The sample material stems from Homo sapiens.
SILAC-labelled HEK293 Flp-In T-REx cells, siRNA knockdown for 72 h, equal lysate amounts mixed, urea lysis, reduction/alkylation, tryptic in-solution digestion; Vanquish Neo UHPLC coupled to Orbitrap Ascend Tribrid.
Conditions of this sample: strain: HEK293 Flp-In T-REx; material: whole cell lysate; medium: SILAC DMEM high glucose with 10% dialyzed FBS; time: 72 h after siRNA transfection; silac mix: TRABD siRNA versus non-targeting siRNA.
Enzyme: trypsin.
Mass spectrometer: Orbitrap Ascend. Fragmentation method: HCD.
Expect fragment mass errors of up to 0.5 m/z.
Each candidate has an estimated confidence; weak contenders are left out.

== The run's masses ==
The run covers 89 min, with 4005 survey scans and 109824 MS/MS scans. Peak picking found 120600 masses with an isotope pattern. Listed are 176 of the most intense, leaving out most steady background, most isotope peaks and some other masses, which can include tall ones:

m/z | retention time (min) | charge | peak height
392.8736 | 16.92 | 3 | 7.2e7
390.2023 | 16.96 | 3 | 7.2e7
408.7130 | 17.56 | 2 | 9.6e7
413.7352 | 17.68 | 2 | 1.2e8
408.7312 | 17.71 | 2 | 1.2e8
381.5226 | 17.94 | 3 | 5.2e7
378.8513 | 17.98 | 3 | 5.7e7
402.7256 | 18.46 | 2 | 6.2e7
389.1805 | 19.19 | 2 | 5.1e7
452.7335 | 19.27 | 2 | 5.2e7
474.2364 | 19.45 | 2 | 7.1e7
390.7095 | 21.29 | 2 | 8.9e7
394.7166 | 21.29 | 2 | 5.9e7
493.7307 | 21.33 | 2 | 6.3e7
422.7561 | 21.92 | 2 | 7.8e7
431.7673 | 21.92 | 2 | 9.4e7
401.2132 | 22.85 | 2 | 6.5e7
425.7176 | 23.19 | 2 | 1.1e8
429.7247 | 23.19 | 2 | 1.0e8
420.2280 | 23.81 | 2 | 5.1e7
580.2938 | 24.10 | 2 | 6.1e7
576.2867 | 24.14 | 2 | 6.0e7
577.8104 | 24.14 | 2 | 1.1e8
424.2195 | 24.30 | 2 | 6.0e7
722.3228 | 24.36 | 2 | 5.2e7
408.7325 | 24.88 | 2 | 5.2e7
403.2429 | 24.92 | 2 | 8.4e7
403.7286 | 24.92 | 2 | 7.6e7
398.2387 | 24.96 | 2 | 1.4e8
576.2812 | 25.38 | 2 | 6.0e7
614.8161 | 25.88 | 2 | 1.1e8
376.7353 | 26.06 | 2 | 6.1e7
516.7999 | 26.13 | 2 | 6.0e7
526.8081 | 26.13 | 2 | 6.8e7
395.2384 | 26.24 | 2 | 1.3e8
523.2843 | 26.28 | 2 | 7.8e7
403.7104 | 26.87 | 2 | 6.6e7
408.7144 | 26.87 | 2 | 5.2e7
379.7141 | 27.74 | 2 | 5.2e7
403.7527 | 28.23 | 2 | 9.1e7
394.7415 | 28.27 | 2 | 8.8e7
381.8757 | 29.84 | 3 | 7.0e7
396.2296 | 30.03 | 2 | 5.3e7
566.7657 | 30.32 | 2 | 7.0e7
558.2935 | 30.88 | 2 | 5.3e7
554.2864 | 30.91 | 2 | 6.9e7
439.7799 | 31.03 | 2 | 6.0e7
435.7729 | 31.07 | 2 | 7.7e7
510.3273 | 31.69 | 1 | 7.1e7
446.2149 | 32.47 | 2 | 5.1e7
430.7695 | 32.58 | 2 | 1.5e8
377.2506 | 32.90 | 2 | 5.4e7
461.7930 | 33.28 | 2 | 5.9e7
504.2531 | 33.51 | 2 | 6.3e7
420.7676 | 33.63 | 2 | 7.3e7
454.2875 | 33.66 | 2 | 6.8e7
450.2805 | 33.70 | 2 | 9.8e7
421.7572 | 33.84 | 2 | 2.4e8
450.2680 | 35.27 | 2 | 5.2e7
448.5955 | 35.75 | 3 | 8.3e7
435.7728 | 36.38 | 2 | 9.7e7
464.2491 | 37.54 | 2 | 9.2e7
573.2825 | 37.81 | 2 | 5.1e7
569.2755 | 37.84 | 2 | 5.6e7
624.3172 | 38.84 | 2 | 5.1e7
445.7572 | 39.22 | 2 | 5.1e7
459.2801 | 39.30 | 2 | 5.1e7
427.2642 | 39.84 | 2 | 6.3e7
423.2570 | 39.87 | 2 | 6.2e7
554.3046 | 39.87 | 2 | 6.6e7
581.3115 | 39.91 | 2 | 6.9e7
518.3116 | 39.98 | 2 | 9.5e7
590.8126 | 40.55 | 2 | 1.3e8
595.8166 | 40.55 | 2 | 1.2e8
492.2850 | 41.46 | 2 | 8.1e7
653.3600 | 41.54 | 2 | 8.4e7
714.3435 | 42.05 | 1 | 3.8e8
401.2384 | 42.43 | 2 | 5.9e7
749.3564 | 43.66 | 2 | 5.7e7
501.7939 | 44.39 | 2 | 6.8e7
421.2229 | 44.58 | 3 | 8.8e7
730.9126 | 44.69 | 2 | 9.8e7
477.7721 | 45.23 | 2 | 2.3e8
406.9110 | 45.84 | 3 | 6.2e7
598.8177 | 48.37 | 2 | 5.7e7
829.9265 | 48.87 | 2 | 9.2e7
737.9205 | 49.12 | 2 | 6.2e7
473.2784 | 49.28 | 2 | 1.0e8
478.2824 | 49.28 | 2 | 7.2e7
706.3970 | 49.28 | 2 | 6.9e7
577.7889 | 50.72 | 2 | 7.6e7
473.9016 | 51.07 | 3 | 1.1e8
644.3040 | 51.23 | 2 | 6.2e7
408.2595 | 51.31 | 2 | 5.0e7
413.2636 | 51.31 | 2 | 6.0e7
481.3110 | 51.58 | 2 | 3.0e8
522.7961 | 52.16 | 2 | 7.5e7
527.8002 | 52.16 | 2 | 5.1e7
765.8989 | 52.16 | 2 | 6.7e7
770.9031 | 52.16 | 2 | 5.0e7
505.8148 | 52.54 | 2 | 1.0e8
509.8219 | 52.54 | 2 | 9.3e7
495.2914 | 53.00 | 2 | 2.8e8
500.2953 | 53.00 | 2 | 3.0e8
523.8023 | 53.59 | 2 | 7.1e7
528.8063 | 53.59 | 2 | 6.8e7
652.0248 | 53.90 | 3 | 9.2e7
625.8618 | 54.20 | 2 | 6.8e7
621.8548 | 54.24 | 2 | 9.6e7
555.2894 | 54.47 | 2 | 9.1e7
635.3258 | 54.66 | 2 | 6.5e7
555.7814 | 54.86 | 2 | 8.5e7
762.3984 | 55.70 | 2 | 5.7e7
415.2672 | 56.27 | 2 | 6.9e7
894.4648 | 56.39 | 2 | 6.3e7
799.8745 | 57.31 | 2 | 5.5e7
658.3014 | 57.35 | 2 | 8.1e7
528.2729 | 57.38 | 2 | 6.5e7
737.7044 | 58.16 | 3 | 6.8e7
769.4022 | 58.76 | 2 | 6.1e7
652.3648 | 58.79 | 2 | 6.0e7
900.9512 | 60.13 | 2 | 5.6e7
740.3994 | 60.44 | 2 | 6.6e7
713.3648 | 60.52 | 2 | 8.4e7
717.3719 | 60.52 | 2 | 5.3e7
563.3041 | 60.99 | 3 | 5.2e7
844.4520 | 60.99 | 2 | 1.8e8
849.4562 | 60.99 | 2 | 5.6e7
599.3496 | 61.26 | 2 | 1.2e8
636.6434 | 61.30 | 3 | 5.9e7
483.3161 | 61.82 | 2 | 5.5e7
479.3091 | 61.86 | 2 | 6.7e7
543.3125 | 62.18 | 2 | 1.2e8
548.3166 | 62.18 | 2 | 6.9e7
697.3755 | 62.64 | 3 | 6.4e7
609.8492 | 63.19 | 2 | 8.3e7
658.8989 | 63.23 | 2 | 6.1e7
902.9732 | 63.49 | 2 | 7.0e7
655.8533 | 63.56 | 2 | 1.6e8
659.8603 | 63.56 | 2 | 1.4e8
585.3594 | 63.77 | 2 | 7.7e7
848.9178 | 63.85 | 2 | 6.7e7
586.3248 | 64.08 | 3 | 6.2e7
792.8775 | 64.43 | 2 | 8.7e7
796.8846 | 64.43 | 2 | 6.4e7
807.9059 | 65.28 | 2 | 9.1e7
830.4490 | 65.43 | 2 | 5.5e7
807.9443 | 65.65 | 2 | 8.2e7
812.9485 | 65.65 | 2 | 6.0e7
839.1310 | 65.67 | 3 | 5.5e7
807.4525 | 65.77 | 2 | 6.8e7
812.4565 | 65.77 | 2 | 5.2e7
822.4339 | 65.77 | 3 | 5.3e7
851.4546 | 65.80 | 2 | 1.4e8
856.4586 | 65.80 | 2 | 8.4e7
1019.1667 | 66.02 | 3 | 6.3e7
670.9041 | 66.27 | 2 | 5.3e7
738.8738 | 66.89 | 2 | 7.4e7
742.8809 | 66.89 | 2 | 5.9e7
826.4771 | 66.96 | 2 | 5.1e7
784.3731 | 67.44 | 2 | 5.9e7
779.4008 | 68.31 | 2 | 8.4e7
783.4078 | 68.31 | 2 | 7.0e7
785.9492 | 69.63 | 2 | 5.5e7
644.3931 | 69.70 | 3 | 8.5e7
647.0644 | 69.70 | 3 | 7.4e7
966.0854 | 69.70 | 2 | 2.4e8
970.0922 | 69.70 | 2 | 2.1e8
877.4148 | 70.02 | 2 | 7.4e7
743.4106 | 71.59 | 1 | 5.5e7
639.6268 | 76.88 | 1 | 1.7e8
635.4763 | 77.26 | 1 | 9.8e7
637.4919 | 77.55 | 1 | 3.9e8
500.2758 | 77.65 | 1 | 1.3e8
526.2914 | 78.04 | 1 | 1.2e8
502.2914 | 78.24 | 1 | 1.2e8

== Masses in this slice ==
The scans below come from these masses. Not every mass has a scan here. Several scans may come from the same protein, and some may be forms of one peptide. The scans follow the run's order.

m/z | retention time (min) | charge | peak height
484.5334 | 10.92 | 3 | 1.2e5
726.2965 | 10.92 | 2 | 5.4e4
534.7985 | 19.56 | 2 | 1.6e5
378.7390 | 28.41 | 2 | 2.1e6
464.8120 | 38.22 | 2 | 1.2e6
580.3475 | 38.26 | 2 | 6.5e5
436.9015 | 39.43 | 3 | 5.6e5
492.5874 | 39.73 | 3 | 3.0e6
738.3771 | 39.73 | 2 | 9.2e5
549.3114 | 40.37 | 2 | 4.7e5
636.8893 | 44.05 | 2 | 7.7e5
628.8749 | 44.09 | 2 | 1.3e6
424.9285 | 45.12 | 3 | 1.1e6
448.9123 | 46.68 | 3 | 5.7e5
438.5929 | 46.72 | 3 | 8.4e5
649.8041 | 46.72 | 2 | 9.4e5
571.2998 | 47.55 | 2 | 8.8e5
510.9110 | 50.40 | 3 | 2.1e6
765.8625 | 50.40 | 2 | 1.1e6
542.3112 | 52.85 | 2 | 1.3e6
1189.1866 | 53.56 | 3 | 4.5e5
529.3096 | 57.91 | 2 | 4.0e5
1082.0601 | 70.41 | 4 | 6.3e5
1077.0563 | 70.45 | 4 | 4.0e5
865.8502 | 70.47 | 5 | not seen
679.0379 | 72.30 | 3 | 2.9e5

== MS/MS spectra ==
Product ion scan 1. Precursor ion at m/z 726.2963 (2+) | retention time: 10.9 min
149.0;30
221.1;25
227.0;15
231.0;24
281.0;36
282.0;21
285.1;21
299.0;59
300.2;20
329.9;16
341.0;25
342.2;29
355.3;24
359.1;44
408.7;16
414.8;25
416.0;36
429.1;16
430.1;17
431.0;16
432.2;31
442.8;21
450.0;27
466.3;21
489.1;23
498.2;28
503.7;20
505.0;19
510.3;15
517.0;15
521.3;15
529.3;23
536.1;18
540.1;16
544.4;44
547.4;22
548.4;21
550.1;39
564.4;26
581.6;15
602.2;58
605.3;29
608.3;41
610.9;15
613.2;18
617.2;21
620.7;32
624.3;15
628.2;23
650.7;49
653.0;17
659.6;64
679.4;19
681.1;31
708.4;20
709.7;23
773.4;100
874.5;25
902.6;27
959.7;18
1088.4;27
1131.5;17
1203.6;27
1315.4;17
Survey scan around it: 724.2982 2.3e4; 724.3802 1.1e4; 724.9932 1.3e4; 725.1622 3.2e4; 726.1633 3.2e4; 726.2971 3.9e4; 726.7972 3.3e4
Peaks accounted for:
550.1	y5
1315.4	y11
432.2	b3
529.3	b4
773.4	b6
1088.4	b9
1203.6	b10
602.2	b10++
231.0	y2-H2O
285.1	b2-H2O
Top candidate: K(+8.01)R(+10.01)EPEDEGEDDD (secure)

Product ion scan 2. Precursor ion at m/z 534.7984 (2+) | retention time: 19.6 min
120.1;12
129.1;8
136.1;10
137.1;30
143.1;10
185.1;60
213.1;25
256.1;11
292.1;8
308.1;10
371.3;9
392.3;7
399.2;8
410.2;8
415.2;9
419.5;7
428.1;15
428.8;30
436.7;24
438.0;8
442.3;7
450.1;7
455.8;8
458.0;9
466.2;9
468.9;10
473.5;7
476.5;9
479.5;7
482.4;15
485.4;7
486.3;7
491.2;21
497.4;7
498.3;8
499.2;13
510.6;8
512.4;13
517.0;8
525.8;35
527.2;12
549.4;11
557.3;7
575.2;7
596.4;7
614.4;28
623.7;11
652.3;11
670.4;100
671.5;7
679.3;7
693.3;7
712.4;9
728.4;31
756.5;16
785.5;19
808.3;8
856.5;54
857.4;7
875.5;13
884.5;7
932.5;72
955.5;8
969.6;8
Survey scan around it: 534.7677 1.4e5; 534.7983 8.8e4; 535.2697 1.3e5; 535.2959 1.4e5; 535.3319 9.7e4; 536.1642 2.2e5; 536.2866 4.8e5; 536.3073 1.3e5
Peaks accounted for:
185.1	y1
256.1	y2
527.2	y5
614.4	y6
728.4	y7
875.5	y8
932.5	y9
712.4	b7
884.5	b9
410.2	y4-H2O
596.4	y6-H2O
856.5	a9
525.8	p-H2O++
120.1	imm. F
Top candidate: K(+8.01)GFNSVATAR(+10.01) (secure)

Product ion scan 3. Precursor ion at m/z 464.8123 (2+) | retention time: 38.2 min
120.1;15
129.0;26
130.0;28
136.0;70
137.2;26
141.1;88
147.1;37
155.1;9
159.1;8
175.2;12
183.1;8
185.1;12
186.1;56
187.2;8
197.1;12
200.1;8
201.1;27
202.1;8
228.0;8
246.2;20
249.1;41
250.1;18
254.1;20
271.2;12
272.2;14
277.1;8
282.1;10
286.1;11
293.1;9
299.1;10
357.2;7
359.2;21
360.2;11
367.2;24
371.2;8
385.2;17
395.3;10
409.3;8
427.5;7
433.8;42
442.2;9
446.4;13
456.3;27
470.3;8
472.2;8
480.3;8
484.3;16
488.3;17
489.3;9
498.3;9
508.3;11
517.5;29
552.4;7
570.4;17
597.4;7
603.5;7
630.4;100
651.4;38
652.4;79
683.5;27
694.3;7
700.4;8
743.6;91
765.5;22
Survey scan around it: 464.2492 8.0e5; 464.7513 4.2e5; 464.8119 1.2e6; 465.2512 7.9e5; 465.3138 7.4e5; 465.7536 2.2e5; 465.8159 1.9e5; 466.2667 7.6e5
Peaks accounted for:
147.1	y1
246.2	y2
359.2	y3
446.4	y4
517.5	y5
630.4	y6
743.6	y7
186.1	b1
570.4	b5
683.5	b6
395.3	b3-NH3
552.4	b5-H2O
271.2	a2
Top candidate: (+57.02)-KLLASLVK (favoured); or K(+57.02)LLASLVK (outside chance)

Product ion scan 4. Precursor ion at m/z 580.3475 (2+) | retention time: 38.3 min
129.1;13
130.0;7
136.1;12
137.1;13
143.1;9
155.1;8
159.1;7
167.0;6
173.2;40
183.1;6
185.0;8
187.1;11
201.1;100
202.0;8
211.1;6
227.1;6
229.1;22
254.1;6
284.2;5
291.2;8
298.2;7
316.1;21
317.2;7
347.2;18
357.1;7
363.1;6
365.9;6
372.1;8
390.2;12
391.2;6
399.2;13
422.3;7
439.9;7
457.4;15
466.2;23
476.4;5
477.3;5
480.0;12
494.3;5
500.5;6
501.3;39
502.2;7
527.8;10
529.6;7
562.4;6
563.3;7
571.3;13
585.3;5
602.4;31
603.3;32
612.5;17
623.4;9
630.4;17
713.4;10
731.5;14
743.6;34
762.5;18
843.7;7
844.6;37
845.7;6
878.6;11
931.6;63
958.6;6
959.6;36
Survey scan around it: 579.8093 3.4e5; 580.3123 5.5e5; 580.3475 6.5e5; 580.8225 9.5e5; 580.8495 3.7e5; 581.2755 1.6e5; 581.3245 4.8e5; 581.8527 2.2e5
Peaks accounted for:
155.1	y1
291.2	y2
501.3	y4
630.4	y5
743.6	y6
844.6	y7
931.6	y8
466.2	y8++
229.1	b2
316.1	b3
137.1	y1-H2O
612.5	y5-H2O
457.4	y8-H2O++
211.1	b2-H2O
298.2	b3-H2O
399.2	b4-H2O
201.1	a2
571.3	p-H2O++
502.2	y4 isotope
845.7	y7 isotope
Top candidate: DLSTIEPLK(+8.01)K(+8.01) (uncertain); or DISTLEPLK(+8.01)K(+8.01) (uncertain)

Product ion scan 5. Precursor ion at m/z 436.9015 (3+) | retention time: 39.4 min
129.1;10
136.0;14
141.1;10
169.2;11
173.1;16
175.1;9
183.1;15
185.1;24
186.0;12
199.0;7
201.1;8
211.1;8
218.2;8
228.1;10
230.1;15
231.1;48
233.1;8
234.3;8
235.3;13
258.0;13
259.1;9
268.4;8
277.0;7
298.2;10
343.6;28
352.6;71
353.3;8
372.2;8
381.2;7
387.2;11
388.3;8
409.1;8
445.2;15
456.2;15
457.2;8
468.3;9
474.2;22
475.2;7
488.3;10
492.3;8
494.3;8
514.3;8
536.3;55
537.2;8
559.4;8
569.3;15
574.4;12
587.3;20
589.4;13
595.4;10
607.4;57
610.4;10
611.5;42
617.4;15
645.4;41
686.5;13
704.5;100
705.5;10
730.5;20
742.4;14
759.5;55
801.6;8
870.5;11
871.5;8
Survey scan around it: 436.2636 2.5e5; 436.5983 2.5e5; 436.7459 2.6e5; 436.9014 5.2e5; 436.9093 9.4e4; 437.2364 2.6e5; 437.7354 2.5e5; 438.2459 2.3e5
Peaks accounted for:
185.1	y1
298.2	y2
218.2	y3++
536.3	y4
607.4	y5
704.5	y6
352.6	y6++
409.1	y7++
492.3	b4
474.2	b4-H2O
587.3	b5-H2O
387.2	b7++ or b3-H2O
537.2	y4 isotope
705.5	y6 isotope
Top candidate: QFESLPATHIR(+10.01) (secure)

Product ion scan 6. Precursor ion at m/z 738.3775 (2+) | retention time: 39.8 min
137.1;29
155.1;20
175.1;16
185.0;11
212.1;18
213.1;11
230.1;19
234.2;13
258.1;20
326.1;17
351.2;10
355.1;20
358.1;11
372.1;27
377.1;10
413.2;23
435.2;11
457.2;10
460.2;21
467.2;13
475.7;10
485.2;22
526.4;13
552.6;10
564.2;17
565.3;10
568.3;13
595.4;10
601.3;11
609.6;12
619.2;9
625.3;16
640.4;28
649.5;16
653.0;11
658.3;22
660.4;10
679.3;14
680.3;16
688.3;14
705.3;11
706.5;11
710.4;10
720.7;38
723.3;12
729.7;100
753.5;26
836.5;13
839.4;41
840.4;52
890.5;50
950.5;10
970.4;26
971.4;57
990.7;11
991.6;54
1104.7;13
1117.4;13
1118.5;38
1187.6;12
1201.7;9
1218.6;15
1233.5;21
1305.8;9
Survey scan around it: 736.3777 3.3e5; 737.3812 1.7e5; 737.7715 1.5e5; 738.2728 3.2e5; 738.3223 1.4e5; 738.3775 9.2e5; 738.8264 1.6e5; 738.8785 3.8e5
Peaks accounted for:
155.1	y1
326.1	y3
413.2	y4
526.4	y5
640.4	y6
753.5	y7
890.5	y8
991.6	y9
1104.7	y10
1218.6	y11
258.1	b2
372.1	b3
485.2	b4
723.3	b6
836.5	b7
950.5	b8
137.1	y1-H2O
355.1	b3-NH3
467.2	b4-H2O
568.3	b5-H2O
705.3	b6-H2O
230.1	a2
457.2	a4
729.7	p-H2O++
Top candidate: C(+57.02)PNLTHLNLSGNK(+8.01) (secure)

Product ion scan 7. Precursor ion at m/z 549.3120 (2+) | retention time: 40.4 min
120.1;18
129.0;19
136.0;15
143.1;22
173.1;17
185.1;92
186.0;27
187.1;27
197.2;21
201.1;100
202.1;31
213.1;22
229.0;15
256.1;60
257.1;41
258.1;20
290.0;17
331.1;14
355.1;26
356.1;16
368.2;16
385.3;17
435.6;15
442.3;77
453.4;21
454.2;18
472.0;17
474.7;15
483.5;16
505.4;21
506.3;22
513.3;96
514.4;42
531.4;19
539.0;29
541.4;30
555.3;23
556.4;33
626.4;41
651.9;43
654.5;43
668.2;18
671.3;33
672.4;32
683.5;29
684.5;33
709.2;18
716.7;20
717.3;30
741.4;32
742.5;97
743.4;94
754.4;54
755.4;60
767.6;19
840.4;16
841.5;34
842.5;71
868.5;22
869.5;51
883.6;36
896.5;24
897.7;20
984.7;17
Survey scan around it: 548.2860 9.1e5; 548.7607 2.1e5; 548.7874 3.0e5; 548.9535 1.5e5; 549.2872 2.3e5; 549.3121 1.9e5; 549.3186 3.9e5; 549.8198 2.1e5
Peaks accounted for:
185.1	y1
256.1	y2
442.3	y4
541.4	y5
654.5	y6
767.6	y7
896.5	y8
331.1	b3
755.4	b7
842.5	b8
Top candidate: NSELLVVSAR(+10.01) (probable)

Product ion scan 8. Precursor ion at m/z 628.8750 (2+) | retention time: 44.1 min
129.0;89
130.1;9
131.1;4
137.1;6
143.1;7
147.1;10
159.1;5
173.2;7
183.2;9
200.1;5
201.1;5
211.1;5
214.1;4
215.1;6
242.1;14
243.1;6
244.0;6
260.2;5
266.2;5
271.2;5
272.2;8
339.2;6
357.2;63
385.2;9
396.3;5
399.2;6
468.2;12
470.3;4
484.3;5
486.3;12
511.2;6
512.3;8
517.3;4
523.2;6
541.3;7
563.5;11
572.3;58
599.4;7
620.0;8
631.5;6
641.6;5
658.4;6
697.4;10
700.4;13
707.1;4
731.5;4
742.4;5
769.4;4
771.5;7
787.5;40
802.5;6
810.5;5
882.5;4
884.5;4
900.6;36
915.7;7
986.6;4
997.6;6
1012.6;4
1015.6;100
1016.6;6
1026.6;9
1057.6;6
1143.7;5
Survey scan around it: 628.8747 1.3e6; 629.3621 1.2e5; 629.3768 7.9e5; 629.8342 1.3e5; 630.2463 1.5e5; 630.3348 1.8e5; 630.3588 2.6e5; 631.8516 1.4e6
Peaks accounted for:
147.1	y1
260.2	y2
486.3	y4
599.4	y5
700.4	y6
787.5	y7
900.6	y8
1015.6	y9
1143.7	y10
572.3	y10++
242.1	b2
470.3	b4
658.4	b6
771.5	b7
129.0	y1-H2O
468.2	y4-H2O
769.4	y7-H2O
385.2	y7-H2O++
563.5	y10-H2O++
214.1	a2
357.2	b3 or y3
620.0	p-H2O++
1016.6	y9 isotope
Top candidate: IKDLSTIEPLK (favoured); or LKDISTLEPLK (outside chance)

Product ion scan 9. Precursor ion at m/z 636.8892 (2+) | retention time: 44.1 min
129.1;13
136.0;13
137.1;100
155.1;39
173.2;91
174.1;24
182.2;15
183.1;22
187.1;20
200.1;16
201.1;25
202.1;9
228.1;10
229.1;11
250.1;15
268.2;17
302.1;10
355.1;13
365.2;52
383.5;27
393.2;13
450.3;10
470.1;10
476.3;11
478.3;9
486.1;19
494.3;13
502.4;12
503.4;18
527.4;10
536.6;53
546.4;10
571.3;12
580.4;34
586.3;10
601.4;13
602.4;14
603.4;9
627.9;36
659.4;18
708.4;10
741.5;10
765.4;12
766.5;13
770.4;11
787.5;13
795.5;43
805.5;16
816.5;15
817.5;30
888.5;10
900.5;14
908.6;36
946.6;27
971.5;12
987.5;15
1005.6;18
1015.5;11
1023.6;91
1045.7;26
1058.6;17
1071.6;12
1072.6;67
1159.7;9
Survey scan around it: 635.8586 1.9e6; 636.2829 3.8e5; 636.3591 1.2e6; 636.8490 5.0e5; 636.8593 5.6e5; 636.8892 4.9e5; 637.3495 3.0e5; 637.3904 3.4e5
Peaks accounted for:
155.1	y1
268.2	y2
494.3	y4
708.4	y6
795.5	y7
908.6	y8
1023.6	y9
1159.7	y10
580.4	y10++
250.1	b2
478.3	b4
1005.6	b9
137.1	y1-H2O
476.3	y4-H2O
987.5	b9-H2O
450.3	a4
365.2	y3 or b3
503.4	b9++ or y9-H2O++
627.9	p-H2O++
Top candidate: IK(+8.01)DLSTIEPLK(+8.01) (uncertain); or LK(+8.01)DISTLEPLK(+8.01) (uncertain)

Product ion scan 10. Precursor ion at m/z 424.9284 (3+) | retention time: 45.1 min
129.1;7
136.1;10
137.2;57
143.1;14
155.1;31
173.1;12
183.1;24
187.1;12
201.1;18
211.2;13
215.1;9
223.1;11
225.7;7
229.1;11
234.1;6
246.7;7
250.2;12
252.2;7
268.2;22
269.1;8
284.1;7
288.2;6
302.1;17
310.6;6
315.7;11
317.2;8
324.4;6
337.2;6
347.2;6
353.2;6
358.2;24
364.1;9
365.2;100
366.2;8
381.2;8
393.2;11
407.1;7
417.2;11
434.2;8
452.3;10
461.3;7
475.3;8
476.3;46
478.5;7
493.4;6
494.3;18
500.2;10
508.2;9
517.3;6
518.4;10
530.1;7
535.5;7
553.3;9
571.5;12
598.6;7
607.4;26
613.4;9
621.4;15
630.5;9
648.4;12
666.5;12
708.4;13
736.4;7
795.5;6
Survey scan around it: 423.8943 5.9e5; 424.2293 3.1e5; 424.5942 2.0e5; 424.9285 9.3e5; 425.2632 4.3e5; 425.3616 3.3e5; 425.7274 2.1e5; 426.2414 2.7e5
Peaks accounted for:
155.1	y1
268.2	y2
494.3	y4
607.4	y5
708.4	y6
795.5	y7
250.2	b2
478.5	b4
666.5	b6
137.2	y1-H2O
476.3	y4-H2O
571.5	y10-H2O++
461.3	b4-NH3
337.2	a3
183.1	b3++ or y3++
365.2	b3 or y3
Top candidate: IK(+8.01)DLSTIEPLK(+8.01) (uncertain); or LK(+8.01)DISTLEPLK(+8.01) (uncertain)

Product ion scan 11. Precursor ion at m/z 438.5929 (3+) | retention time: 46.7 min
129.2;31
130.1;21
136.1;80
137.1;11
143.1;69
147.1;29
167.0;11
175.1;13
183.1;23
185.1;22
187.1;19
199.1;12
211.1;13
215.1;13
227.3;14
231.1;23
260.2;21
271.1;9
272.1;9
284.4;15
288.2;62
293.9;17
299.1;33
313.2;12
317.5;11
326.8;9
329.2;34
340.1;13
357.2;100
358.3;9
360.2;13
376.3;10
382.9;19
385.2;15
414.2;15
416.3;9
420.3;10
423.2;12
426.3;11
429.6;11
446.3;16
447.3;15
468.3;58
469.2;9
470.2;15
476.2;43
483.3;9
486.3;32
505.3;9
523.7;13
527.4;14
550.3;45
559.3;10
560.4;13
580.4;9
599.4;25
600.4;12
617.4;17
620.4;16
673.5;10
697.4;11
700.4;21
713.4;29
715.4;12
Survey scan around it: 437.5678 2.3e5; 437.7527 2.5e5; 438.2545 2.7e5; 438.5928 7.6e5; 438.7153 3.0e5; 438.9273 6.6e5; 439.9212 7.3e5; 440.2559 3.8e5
Peaks accounted for:
147.1	y1
260.2	y2
357.2	y3
486.3	y4
599.4	y5
700.4	y6
414.2	b3
527.4	b4
715.4	b6
129.2	y1-H2O
468.3	y4-H2O
143.1	a1
600.4	y5 isotope
Top candidate: (+57.02)-IKDLSTIEPLK (favoured)

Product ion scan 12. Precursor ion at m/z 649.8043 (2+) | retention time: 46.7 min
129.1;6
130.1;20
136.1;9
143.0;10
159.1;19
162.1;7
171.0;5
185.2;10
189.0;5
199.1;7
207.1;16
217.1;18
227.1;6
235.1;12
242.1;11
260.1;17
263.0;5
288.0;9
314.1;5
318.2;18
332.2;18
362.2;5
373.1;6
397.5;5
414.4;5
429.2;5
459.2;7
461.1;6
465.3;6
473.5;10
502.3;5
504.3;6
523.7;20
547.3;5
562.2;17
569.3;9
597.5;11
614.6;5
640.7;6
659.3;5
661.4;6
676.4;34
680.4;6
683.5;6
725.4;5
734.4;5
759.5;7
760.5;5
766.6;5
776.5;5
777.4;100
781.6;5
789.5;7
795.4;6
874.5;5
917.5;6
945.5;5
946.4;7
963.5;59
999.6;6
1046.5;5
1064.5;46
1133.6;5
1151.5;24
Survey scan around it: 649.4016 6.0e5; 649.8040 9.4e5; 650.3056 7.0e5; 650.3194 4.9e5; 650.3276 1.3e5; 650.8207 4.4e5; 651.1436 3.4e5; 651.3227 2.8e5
Peaks accounted for:
185.2	y1
332.2	y2
461.1	y3
562.2	y4
676.4	y5
777.4	y6
963.5	y7
1064.5	y8
1151.5	y9
235.1	b2
314.1	y2-H2O
659.3	y5-NH3
759.5	y6-H2O
945.5	y7-H2O
946.4	y7-NH3
473.5	y7-H2O++
1046.5	y8-H2O
1133.6	y9-H2O
217.1	b2-H2O
318.2	b3-H2O
504.3	b4-H2O
207.1	a2
159.1	imm. W
Top candidate: FSTWTNTEFR(+10.01) (secure)

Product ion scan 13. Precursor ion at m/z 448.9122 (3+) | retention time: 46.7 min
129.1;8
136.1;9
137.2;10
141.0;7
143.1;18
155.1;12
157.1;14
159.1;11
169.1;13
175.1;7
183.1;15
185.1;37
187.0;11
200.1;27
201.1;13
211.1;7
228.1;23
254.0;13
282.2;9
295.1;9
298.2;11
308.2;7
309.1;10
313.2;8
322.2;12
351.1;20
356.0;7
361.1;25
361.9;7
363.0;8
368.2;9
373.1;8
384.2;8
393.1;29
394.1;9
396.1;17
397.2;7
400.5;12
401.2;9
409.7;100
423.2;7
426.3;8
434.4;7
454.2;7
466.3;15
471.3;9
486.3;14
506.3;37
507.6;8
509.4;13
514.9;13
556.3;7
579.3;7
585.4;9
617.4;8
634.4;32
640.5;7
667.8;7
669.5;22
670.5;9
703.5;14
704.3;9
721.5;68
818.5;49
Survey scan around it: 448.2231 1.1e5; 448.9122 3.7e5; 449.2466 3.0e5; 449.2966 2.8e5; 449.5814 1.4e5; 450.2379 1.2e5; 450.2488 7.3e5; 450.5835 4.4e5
Peaks accounted for:
185.1	y1
322.2	y2
393.1	y3
506.3	y4
634.4	y5
721.5	y6
818.5	y7
409.7	y7++
466.3	y8++
187.0	b2
313.2	b6++
617.4	y5-NH3
169.1	b2-H2O
159.1	a2
394.1	y3 isotope
Top candidate: EGLNLPSQLAHR(+10.01) (secure)

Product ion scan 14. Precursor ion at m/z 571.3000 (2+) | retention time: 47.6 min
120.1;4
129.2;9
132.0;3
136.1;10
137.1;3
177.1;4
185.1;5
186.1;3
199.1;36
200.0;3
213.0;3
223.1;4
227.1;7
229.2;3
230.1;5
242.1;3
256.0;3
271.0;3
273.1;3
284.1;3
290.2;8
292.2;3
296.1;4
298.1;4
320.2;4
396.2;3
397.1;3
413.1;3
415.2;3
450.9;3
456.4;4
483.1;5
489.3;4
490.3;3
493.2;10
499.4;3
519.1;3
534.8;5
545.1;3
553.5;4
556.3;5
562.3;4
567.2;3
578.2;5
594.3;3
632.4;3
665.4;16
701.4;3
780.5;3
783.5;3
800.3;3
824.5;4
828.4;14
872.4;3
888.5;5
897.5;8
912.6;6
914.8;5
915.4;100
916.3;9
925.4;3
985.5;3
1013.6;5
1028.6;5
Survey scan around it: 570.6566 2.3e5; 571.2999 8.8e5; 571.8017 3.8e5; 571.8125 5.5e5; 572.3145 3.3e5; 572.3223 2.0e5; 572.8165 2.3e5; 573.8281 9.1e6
Peaks accounted for:
185.1	y1
284.1	y2
415.2	y3
578.2	y4
665.4	y5
828.4	y6
915.4	y7
1028.6	y8
897.5	y7-H2O
199.1	a2
136.1	imm. Y
916.3	y7 isotope
Top candidate: LISYSYMVR(+10.01) (secure)

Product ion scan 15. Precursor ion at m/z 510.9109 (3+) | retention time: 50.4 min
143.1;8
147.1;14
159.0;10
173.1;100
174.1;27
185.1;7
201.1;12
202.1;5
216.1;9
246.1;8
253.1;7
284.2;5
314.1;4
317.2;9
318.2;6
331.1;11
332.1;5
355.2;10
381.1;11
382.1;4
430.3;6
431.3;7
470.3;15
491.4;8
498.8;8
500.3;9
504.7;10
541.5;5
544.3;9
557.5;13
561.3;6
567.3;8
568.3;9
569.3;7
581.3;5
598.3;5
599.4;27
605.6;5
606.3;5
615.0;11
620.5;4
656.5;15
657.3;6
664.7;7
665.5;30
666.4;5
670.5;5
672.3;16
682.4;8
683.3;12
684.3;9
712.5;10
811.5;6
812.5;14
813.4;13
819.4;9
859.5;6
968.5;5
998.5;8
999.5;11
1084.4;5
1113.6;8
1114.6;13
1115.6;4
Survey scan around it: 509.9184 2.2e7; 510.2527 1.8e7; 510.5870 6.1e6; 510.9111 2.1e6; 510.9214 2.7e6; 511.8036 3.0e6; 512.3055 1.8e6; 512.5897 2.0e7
Peaks accounted for:
185.1	y1
284.2	y2
355.2	y3
470.3	y4
599.4	y5
712.5	y6
859.5	y7
430.3	y7++
253.1	b2
381.1	b3
544.3	b4
672.3	b5
819.4	b6
581.3	y5-H2O
Top candidate: DHQYQFLEDAVR(+10.01) (secure)

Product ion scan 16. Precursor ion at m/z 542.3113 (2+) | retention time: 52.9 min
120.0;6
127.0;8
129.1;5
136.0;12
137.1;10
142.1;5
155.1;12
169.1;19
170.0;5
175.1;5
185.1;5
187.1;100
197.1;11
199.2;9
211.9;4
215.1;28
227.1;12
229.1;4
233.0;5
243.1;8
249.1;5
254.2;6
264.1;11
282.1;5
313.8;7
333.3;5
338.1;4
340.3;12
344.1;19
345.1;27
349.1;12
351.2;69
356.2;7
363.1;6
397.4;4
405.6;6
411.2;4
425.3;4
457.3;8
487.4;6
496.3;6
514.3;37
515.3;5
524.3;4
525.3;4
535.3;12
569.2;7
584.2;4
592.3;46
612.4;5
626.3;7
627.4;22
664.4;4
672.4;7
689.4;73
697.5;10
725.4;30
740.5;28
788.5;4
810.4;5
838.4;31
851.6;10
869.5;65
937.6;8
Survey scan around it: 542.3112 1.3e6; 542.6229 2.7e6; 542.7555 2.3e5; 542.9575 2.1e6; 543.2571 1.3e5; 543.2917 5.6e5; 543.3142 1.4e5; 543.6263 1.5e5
Peaks accounted for:
155.1	y1
254.2	y2
351.2	y3
514.3	y4
627.4	y5
740.5	y6
869.5	y7
215.1	b2
344.1	b3
457.3	b4
333.3	y3-H2O
496.3	y4-H2O
851.6	y7-H2O
197.1	b2-H2O
187.1	a2
136.0	imm. Y
515.3	y4 isotope
Top candidate: DVELLYPVK(+8.01) (secure)

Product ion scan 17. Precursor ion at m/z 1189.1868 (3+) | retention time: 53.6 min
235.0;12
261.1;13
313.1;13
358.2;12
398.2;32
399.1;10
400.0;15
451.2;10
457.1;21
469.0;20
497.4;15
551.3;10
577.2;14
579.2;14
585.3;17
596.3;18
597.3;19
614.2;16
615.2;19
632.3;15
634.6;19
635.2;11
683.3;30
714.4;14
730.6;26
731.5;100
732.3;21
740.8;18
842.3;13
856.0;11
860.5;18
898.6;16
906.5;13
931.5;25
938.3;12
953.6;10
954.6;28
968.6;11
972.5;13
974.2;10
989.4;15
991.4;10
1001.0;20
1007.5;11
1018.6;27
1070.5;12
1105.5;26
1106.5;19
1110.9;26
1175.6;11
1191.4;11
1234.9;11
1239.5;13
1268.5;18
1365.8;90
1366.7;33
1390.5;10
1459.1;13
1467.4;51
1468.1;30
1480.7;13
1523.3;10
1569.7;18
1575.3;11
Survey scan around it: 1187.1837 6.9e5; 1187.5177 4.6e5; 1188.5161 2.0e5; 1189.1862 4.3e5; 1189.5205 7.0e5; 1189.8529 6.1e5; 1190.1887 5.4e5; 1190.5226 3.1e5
Peaks accounted for:
398.2	y4
497.4	y5
731.5	y7
860.5	y8
931.5	y9
1018.6	y10
1105.5	y11
1268.5	y12
1365.8	y13
683.3	y13++
1480.7	y14
1001.0	y20++
1110.9	y22++
1175.6	y23++
1239.5	y24++
1467.4	y28++
1575.3	y30++
632.3	b7
989.4	b10
714.4	y7-NH3
614.2	b7-H2O
615.2	b7-NH3
1070.5	b11-H2O
972.5	y19++ or b10-NH3
399.1	y4 isotope
732.3	y7 isotope
1106.5	y11 isotope
1366.7	y13 isotope
Top candidate: QGSGSSQPMEVQEGYGFGSGDDPYSSAEPHVSGVK(+8.01) (secure)

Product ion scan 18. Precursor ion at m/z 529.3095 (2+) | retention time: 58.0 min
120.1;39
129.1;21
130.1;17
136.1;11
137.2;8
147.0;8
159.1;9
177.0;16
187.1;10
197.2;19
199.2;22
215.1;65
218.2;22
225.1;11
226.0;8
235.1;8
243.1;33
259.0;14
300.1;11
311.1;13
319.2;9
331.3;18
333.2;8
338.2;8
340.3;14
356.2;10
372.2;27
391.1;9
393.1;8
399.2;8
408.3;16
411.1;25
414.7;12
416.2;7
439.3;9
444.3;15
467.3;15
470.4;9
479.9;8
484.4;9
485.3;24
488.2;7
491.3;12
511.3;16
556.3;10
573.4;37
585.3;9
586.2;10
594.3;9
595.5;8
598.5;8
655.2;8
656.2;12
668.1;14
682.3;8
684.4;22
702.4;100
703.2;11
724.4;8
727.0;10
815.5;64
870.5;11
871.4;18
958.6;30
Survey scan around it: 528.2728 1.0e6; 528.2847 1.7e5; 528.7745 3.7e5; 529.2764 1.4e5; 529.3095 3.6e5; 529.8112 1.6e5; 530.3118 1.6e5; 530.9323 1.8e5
Peaks accounted for:
147.0	y1
218.2	y2
331.3	y3
444.3	y4
573.4	y5
702.4	y6
815.5	y7
408.3	y7++
243.1	b2
356.2	b3
485.3	b4
129.1	y1-H2O
556.3	y5-NH3
684.4	y6-H2O
399.2	y7-H2O++
225.1	b2-H2O
338.2	b3-H2O
467.3	b4-H2O
215.1	a2
703.2	y6 isotope
Top candidate: ELIEELIAK (secure)

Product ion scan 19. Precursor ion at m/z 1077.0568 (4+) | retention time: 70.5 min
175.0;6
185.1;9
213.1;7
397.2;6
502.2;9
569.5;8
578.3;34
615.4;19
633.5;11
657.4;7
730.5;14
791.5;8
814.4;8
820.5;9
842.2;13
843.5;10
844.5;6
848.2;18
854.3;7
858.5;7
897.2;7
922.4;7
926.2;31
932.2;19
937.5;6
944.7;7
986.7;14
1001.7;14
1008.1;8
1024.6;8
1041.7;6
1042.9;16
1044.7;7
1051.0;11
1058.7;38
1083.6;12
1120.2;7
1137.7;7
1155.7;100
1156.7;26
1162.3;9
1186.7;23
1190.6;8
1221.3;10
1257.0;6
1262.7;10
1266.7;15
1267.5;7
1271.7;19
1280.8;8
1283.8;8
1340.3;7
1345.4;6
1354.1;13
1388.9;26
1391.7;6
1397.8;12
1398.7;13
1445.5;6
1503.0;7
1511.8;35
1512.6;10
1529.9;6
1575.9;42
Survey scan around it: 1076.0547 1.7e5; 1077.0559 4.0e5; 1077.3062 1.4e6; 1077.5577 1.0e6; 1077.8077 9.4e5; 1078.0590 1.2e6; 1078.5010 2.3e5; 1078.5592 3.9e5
Peaks accounted for:
175.0	y1
502.2	y4
615.4	y5
730.5	y6
843.5	y7
944.7	y8
1001.7	y9
1058.7	y10
1155.7	y11
578.3	y11++
1283.8	y12
1398.7	y13
213.1	b2
397.2	b4
657.4	b6
1083.6	b9
922.4	b15++
986.7	b16++
1186.7	b20++
820.5	b21+++
1280.8	b22++
1354.1	b23++
1397.8	b24++
932.2	b24+++
1575.9	b27++
1051.0	b27+++
1041.7	y10-NH3
1137.7	y11-H2O
1266.7	y12-NH3
1120.2	b19-H2O++
1221.3	b21-H2O++
1271.7	b22-H2O++
1345.4	b23-H2O++
1388.9	b24-H2O++
1042.9	y28+++ or b17++
1511.8	y14 or b26++
844.5	y7 isotope
1156.7	y11 isotope
Top candidate: VLLALFC(+57.02)HEPC(+57.02)RPLHQLATDSTFSLDQPGGTLDLTLIR (secure)

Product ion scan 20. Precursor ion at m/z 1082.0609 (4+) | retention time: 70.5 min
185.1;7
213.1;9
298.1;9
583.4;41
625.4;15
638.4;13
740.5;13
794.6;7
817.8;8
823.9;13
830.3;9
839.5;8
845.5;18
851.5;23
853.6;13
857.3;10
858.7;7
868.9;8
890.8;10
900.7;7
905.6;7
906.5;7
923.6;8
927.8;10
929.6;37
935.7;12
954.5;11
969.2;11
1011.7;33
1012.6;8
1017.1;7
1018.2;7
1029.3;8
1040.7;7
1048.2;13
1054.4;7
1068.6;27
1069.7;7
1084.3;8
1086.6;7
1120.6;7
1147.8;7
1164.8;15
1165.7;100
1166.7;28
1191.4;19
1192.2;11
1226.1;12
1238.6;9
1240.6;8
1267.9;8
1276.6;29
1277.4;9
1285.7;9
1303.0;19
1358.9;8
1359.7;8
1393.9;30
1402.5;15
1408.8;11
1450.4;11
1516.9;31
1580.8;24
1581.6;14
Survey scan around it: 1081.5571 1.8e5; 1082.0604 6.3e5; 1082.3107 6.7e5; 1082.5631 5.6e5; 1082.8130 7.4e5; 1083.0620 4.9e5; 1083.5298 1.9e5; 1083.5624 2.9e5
Peaks accounted for:
185.1	y1
625.4	y5
740.5	y6
853.6	y7
1011.7	y9
1068.6	y10
1165.7	y11
583.4	y11++
1408.8	y13
213.1	b2
927.8	b15++
1048.2	b17++
1191.4	b20++
823.9	b21+++
1285.7	b22++
1359.7	b23++
935.7	b24+++
1516.9	b26++
1580.8	b27++
1054.4	b27+++
1086.6	b28+++
1147.8	y11-H2O
1226.1	b21-H2O++
1393.9	b24-H2O++
1450.4	b25-H2O++
298.1	y2 or a3
954.5	b8 or y8
1012.6	y9 isotope
1069.7	y10 isotope
1166.7	y11 isotope
Top candidate: VLLALFC(+57.02)HEPC(+57.02)R(+10.01)PLHQLATDSTFSLDQPGGTLDLTLIR(+10.01) (secure)

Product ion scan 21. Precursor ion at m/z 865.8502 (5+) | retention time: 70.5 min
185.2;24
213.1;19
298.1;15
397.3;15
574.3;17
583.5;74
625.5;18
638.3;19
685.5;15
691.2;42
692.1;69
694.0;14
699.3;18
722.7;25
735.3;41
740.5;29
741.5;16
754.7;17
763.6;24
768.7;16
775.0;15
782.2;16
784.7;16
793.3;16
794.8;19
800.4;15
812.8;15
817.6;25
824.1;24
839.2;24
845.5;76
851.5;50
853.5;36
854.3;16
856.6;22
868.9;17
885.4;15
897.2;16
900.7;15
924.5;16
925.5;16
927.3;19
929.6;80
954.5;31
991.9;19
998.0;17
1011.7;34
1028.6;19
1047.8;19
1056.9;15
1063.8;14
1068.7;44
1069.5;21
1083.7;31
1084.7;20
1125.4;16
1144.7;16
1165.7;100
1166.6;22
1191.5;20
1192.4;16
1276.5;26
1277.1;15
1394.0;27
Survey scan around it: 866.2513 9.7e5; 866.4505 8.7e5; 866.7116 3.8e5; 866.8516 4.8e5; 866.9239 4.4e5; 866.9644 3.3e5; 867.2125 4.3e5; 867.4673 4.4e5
Same neutral mass as scan 20, at another charge and at about the same time. The peaks in common include that scan's y1, y5, y6, y7, y9, y10, y11 and y11++.
Peaks accounted for:
185.2	y1
298.1	y2
625.5	y5
740.5	y6
853.5	y7
1011.7	y9
1068.7	y10
1165.7	y11
583.5	y11++
213.1	b2
397.3	b4
817.6	b7
824.1	b21+++
1394.0	b24-H2O++
954.5	b8 or y8
1083.7	b18++ or b9
741.5	y6 isotope
854.3	y7 isotope
1069.5	y10 isotope
1166.6	y11 isotope
Top candidate: VLLALFC(+57.02)HEPC(+57.02)R(+10.01)PLHQLATDSTFSLDQPGGTLDLTLIR(+10.01) (secure)

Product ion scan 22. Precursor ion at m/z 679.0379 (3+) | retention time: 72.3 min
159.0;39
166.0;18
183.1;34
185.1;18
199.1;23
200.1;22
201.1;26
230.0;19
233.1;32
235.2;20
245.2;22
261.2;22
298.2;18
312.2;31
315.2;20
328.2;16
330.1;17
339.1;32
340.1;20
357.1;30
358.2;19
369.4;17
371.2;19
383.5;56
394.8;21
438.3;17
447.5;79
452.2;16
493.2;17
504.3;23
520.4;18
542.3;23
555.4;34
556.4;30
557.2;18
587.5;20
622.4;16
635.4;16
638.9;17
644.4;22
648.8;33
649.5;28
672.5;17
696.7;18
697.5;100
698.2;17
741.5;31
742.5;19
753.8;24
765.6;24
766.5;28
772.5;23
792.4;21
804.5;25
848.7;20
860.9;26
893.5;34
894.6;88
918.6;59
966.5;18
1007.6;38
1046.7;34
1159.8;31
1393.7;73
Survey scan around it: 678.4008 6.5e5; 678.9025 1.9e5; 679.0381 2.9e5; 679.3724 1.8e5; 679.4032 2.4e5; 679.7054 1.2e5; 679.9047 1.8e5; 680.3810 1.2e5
Peaks accounted for:
185.1	y1
587.5	y5
1046.7	y9
1159.8	y10
648.8	y11++
1393.7	y12
697.5	y12++
753.8	y13++
804.5	y14++
860.9	y15++
918.6	y16++
315.2	b3
298.2	b3-NH3
772.5	b14-H2O++
Top candidate: AQDITLPHLC(+57.02)SVLLAFAR(+10.01) (secure)

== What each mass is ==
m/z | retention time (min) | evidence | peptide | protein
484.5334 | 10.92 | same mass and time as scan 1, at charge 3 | K(+8.01)R(+10.01)EPEDEGEDDD | ANP32A
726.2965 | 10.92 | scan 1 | K(+8.01)R(+10.01)EPEDEGEDDD | ANP32A
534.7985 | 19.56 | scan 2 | K(+8.01)GFNSVATAR(+10.01) | EPHX1
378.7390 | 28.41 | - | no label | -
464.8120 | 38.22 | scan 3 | (+57.02)-KLLASLVK (site uncertain) | TRIM28
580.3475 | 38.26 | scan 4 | DLSTIEPLK(+8.01)K(+8.01) (I or L uncertain) | ANP32A (or a close relative)
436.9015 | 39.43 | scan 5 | QFESLPATHIR(+10.01) | MTA2
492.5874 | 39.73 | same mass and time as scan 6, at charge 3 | C(+57.02)PNLTHLNLSGNK(+8.01) | ANP32A
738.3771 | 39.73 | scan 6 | C(+57.02)PNLTHLNLSGNK(+8.01) | ANP32A
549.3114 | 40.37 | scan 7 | NSELLVVSAR(+10.01) | NOP14
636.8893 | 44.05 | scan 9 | IK(+8.01)DLSTIEPLK(+8.01) (I or L uncertain) | ANP32A (or a close relative)
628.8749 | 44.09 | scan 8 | IKDLSTIEPLK (I or L uncertain) | ANP32A (or a close relative)
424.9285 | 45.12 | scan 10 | IK(+8.01)DLSTIEPLK(+8.01) (I or L uncertain) | ANP32A (or a close relative)
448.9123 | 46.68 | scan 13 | EGLNLPSQLAHR(+10.01) | RFC3
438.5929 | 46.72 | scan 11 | (+57.02)-IKDLSTIEPLK (uncertain) | ANP32A (or a close relative), if the peptide is right
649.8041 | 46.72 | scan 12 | FSTWTNTEFR(+10.01) | EPHX1
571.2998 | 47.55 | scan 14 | LISYSYMVR(+10.01) | EPHX1
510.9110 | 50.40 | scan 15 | DHQYQFLEDAVR(+10.01) | TRIM28
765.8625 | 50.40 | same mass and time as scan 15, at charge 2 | DHQYQFLEDAVR(+10.01) | TRIM28
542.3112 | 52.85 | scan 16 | DVELLYPVK(+8.01) | EPHX1
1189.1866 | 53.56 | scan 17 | QGSGSSQPMEVQEGYGFGSGDDPYSSAEPHVSGVK(+8.01) | TRIM28
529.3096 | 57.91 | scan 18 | ELIEELIAK | NOP14
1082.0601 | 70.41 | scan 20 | VLLALFC(+57.02)HEPC(+57.02)R(+10.01)PLHQLATDSTFSLDQPGGTLDLTLIR(+10.01) | TRIM28
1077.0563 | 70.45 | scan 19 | VLLALFC(+57.02)HEPC(+57.02)RPLHQLATDSTFSLDQPGGTLDLTLIR | TRIM28
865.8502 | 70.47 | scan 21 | VLLALFC(+57.02)HEPC(+57.02)R(+10.01)PLHQLATDSTFSLDQPGGTLDLTLIR(+10.01) | TRIM28
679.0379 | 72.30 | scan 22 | AQDITLPHLC(+57.02)SVLLAFAR(+10.01) | TBRG4

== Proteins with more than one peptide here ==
- Scans 1, 4, 6, 8, 9 and 10: 4 peptides of Acidic leucine-rich nuclear phosphoprotein 32 family member A (ANP32A, P39687). These scans cover residues 87-111 and 238-249 of its 249 residues. 2 of the peptides could also come from a close relative. Scan 11 may belong here too.
- Scans 2, 12, 14 and 16: 4 peptides of Epoxide hydrolase 1 (EPHX1, P07099). These scans cover residues 197-206, 278-286, 329-338 and 420-428 of its 455 residues.
- Scans 3, 15, 17, 19, 20 and 21: 4 peptides of Transcription intermediary factor 1-beta (TRIM28, Q13263). These scans cover residues 239-250, 254-261, 435-469 and 707-744 of its 835 residues.
- Scans 7 and 18: 2 peptides of Nucleolar protein 14 (NOP14, P78316). These scans cover residues 191-199 and 644-653 of its 857 residues.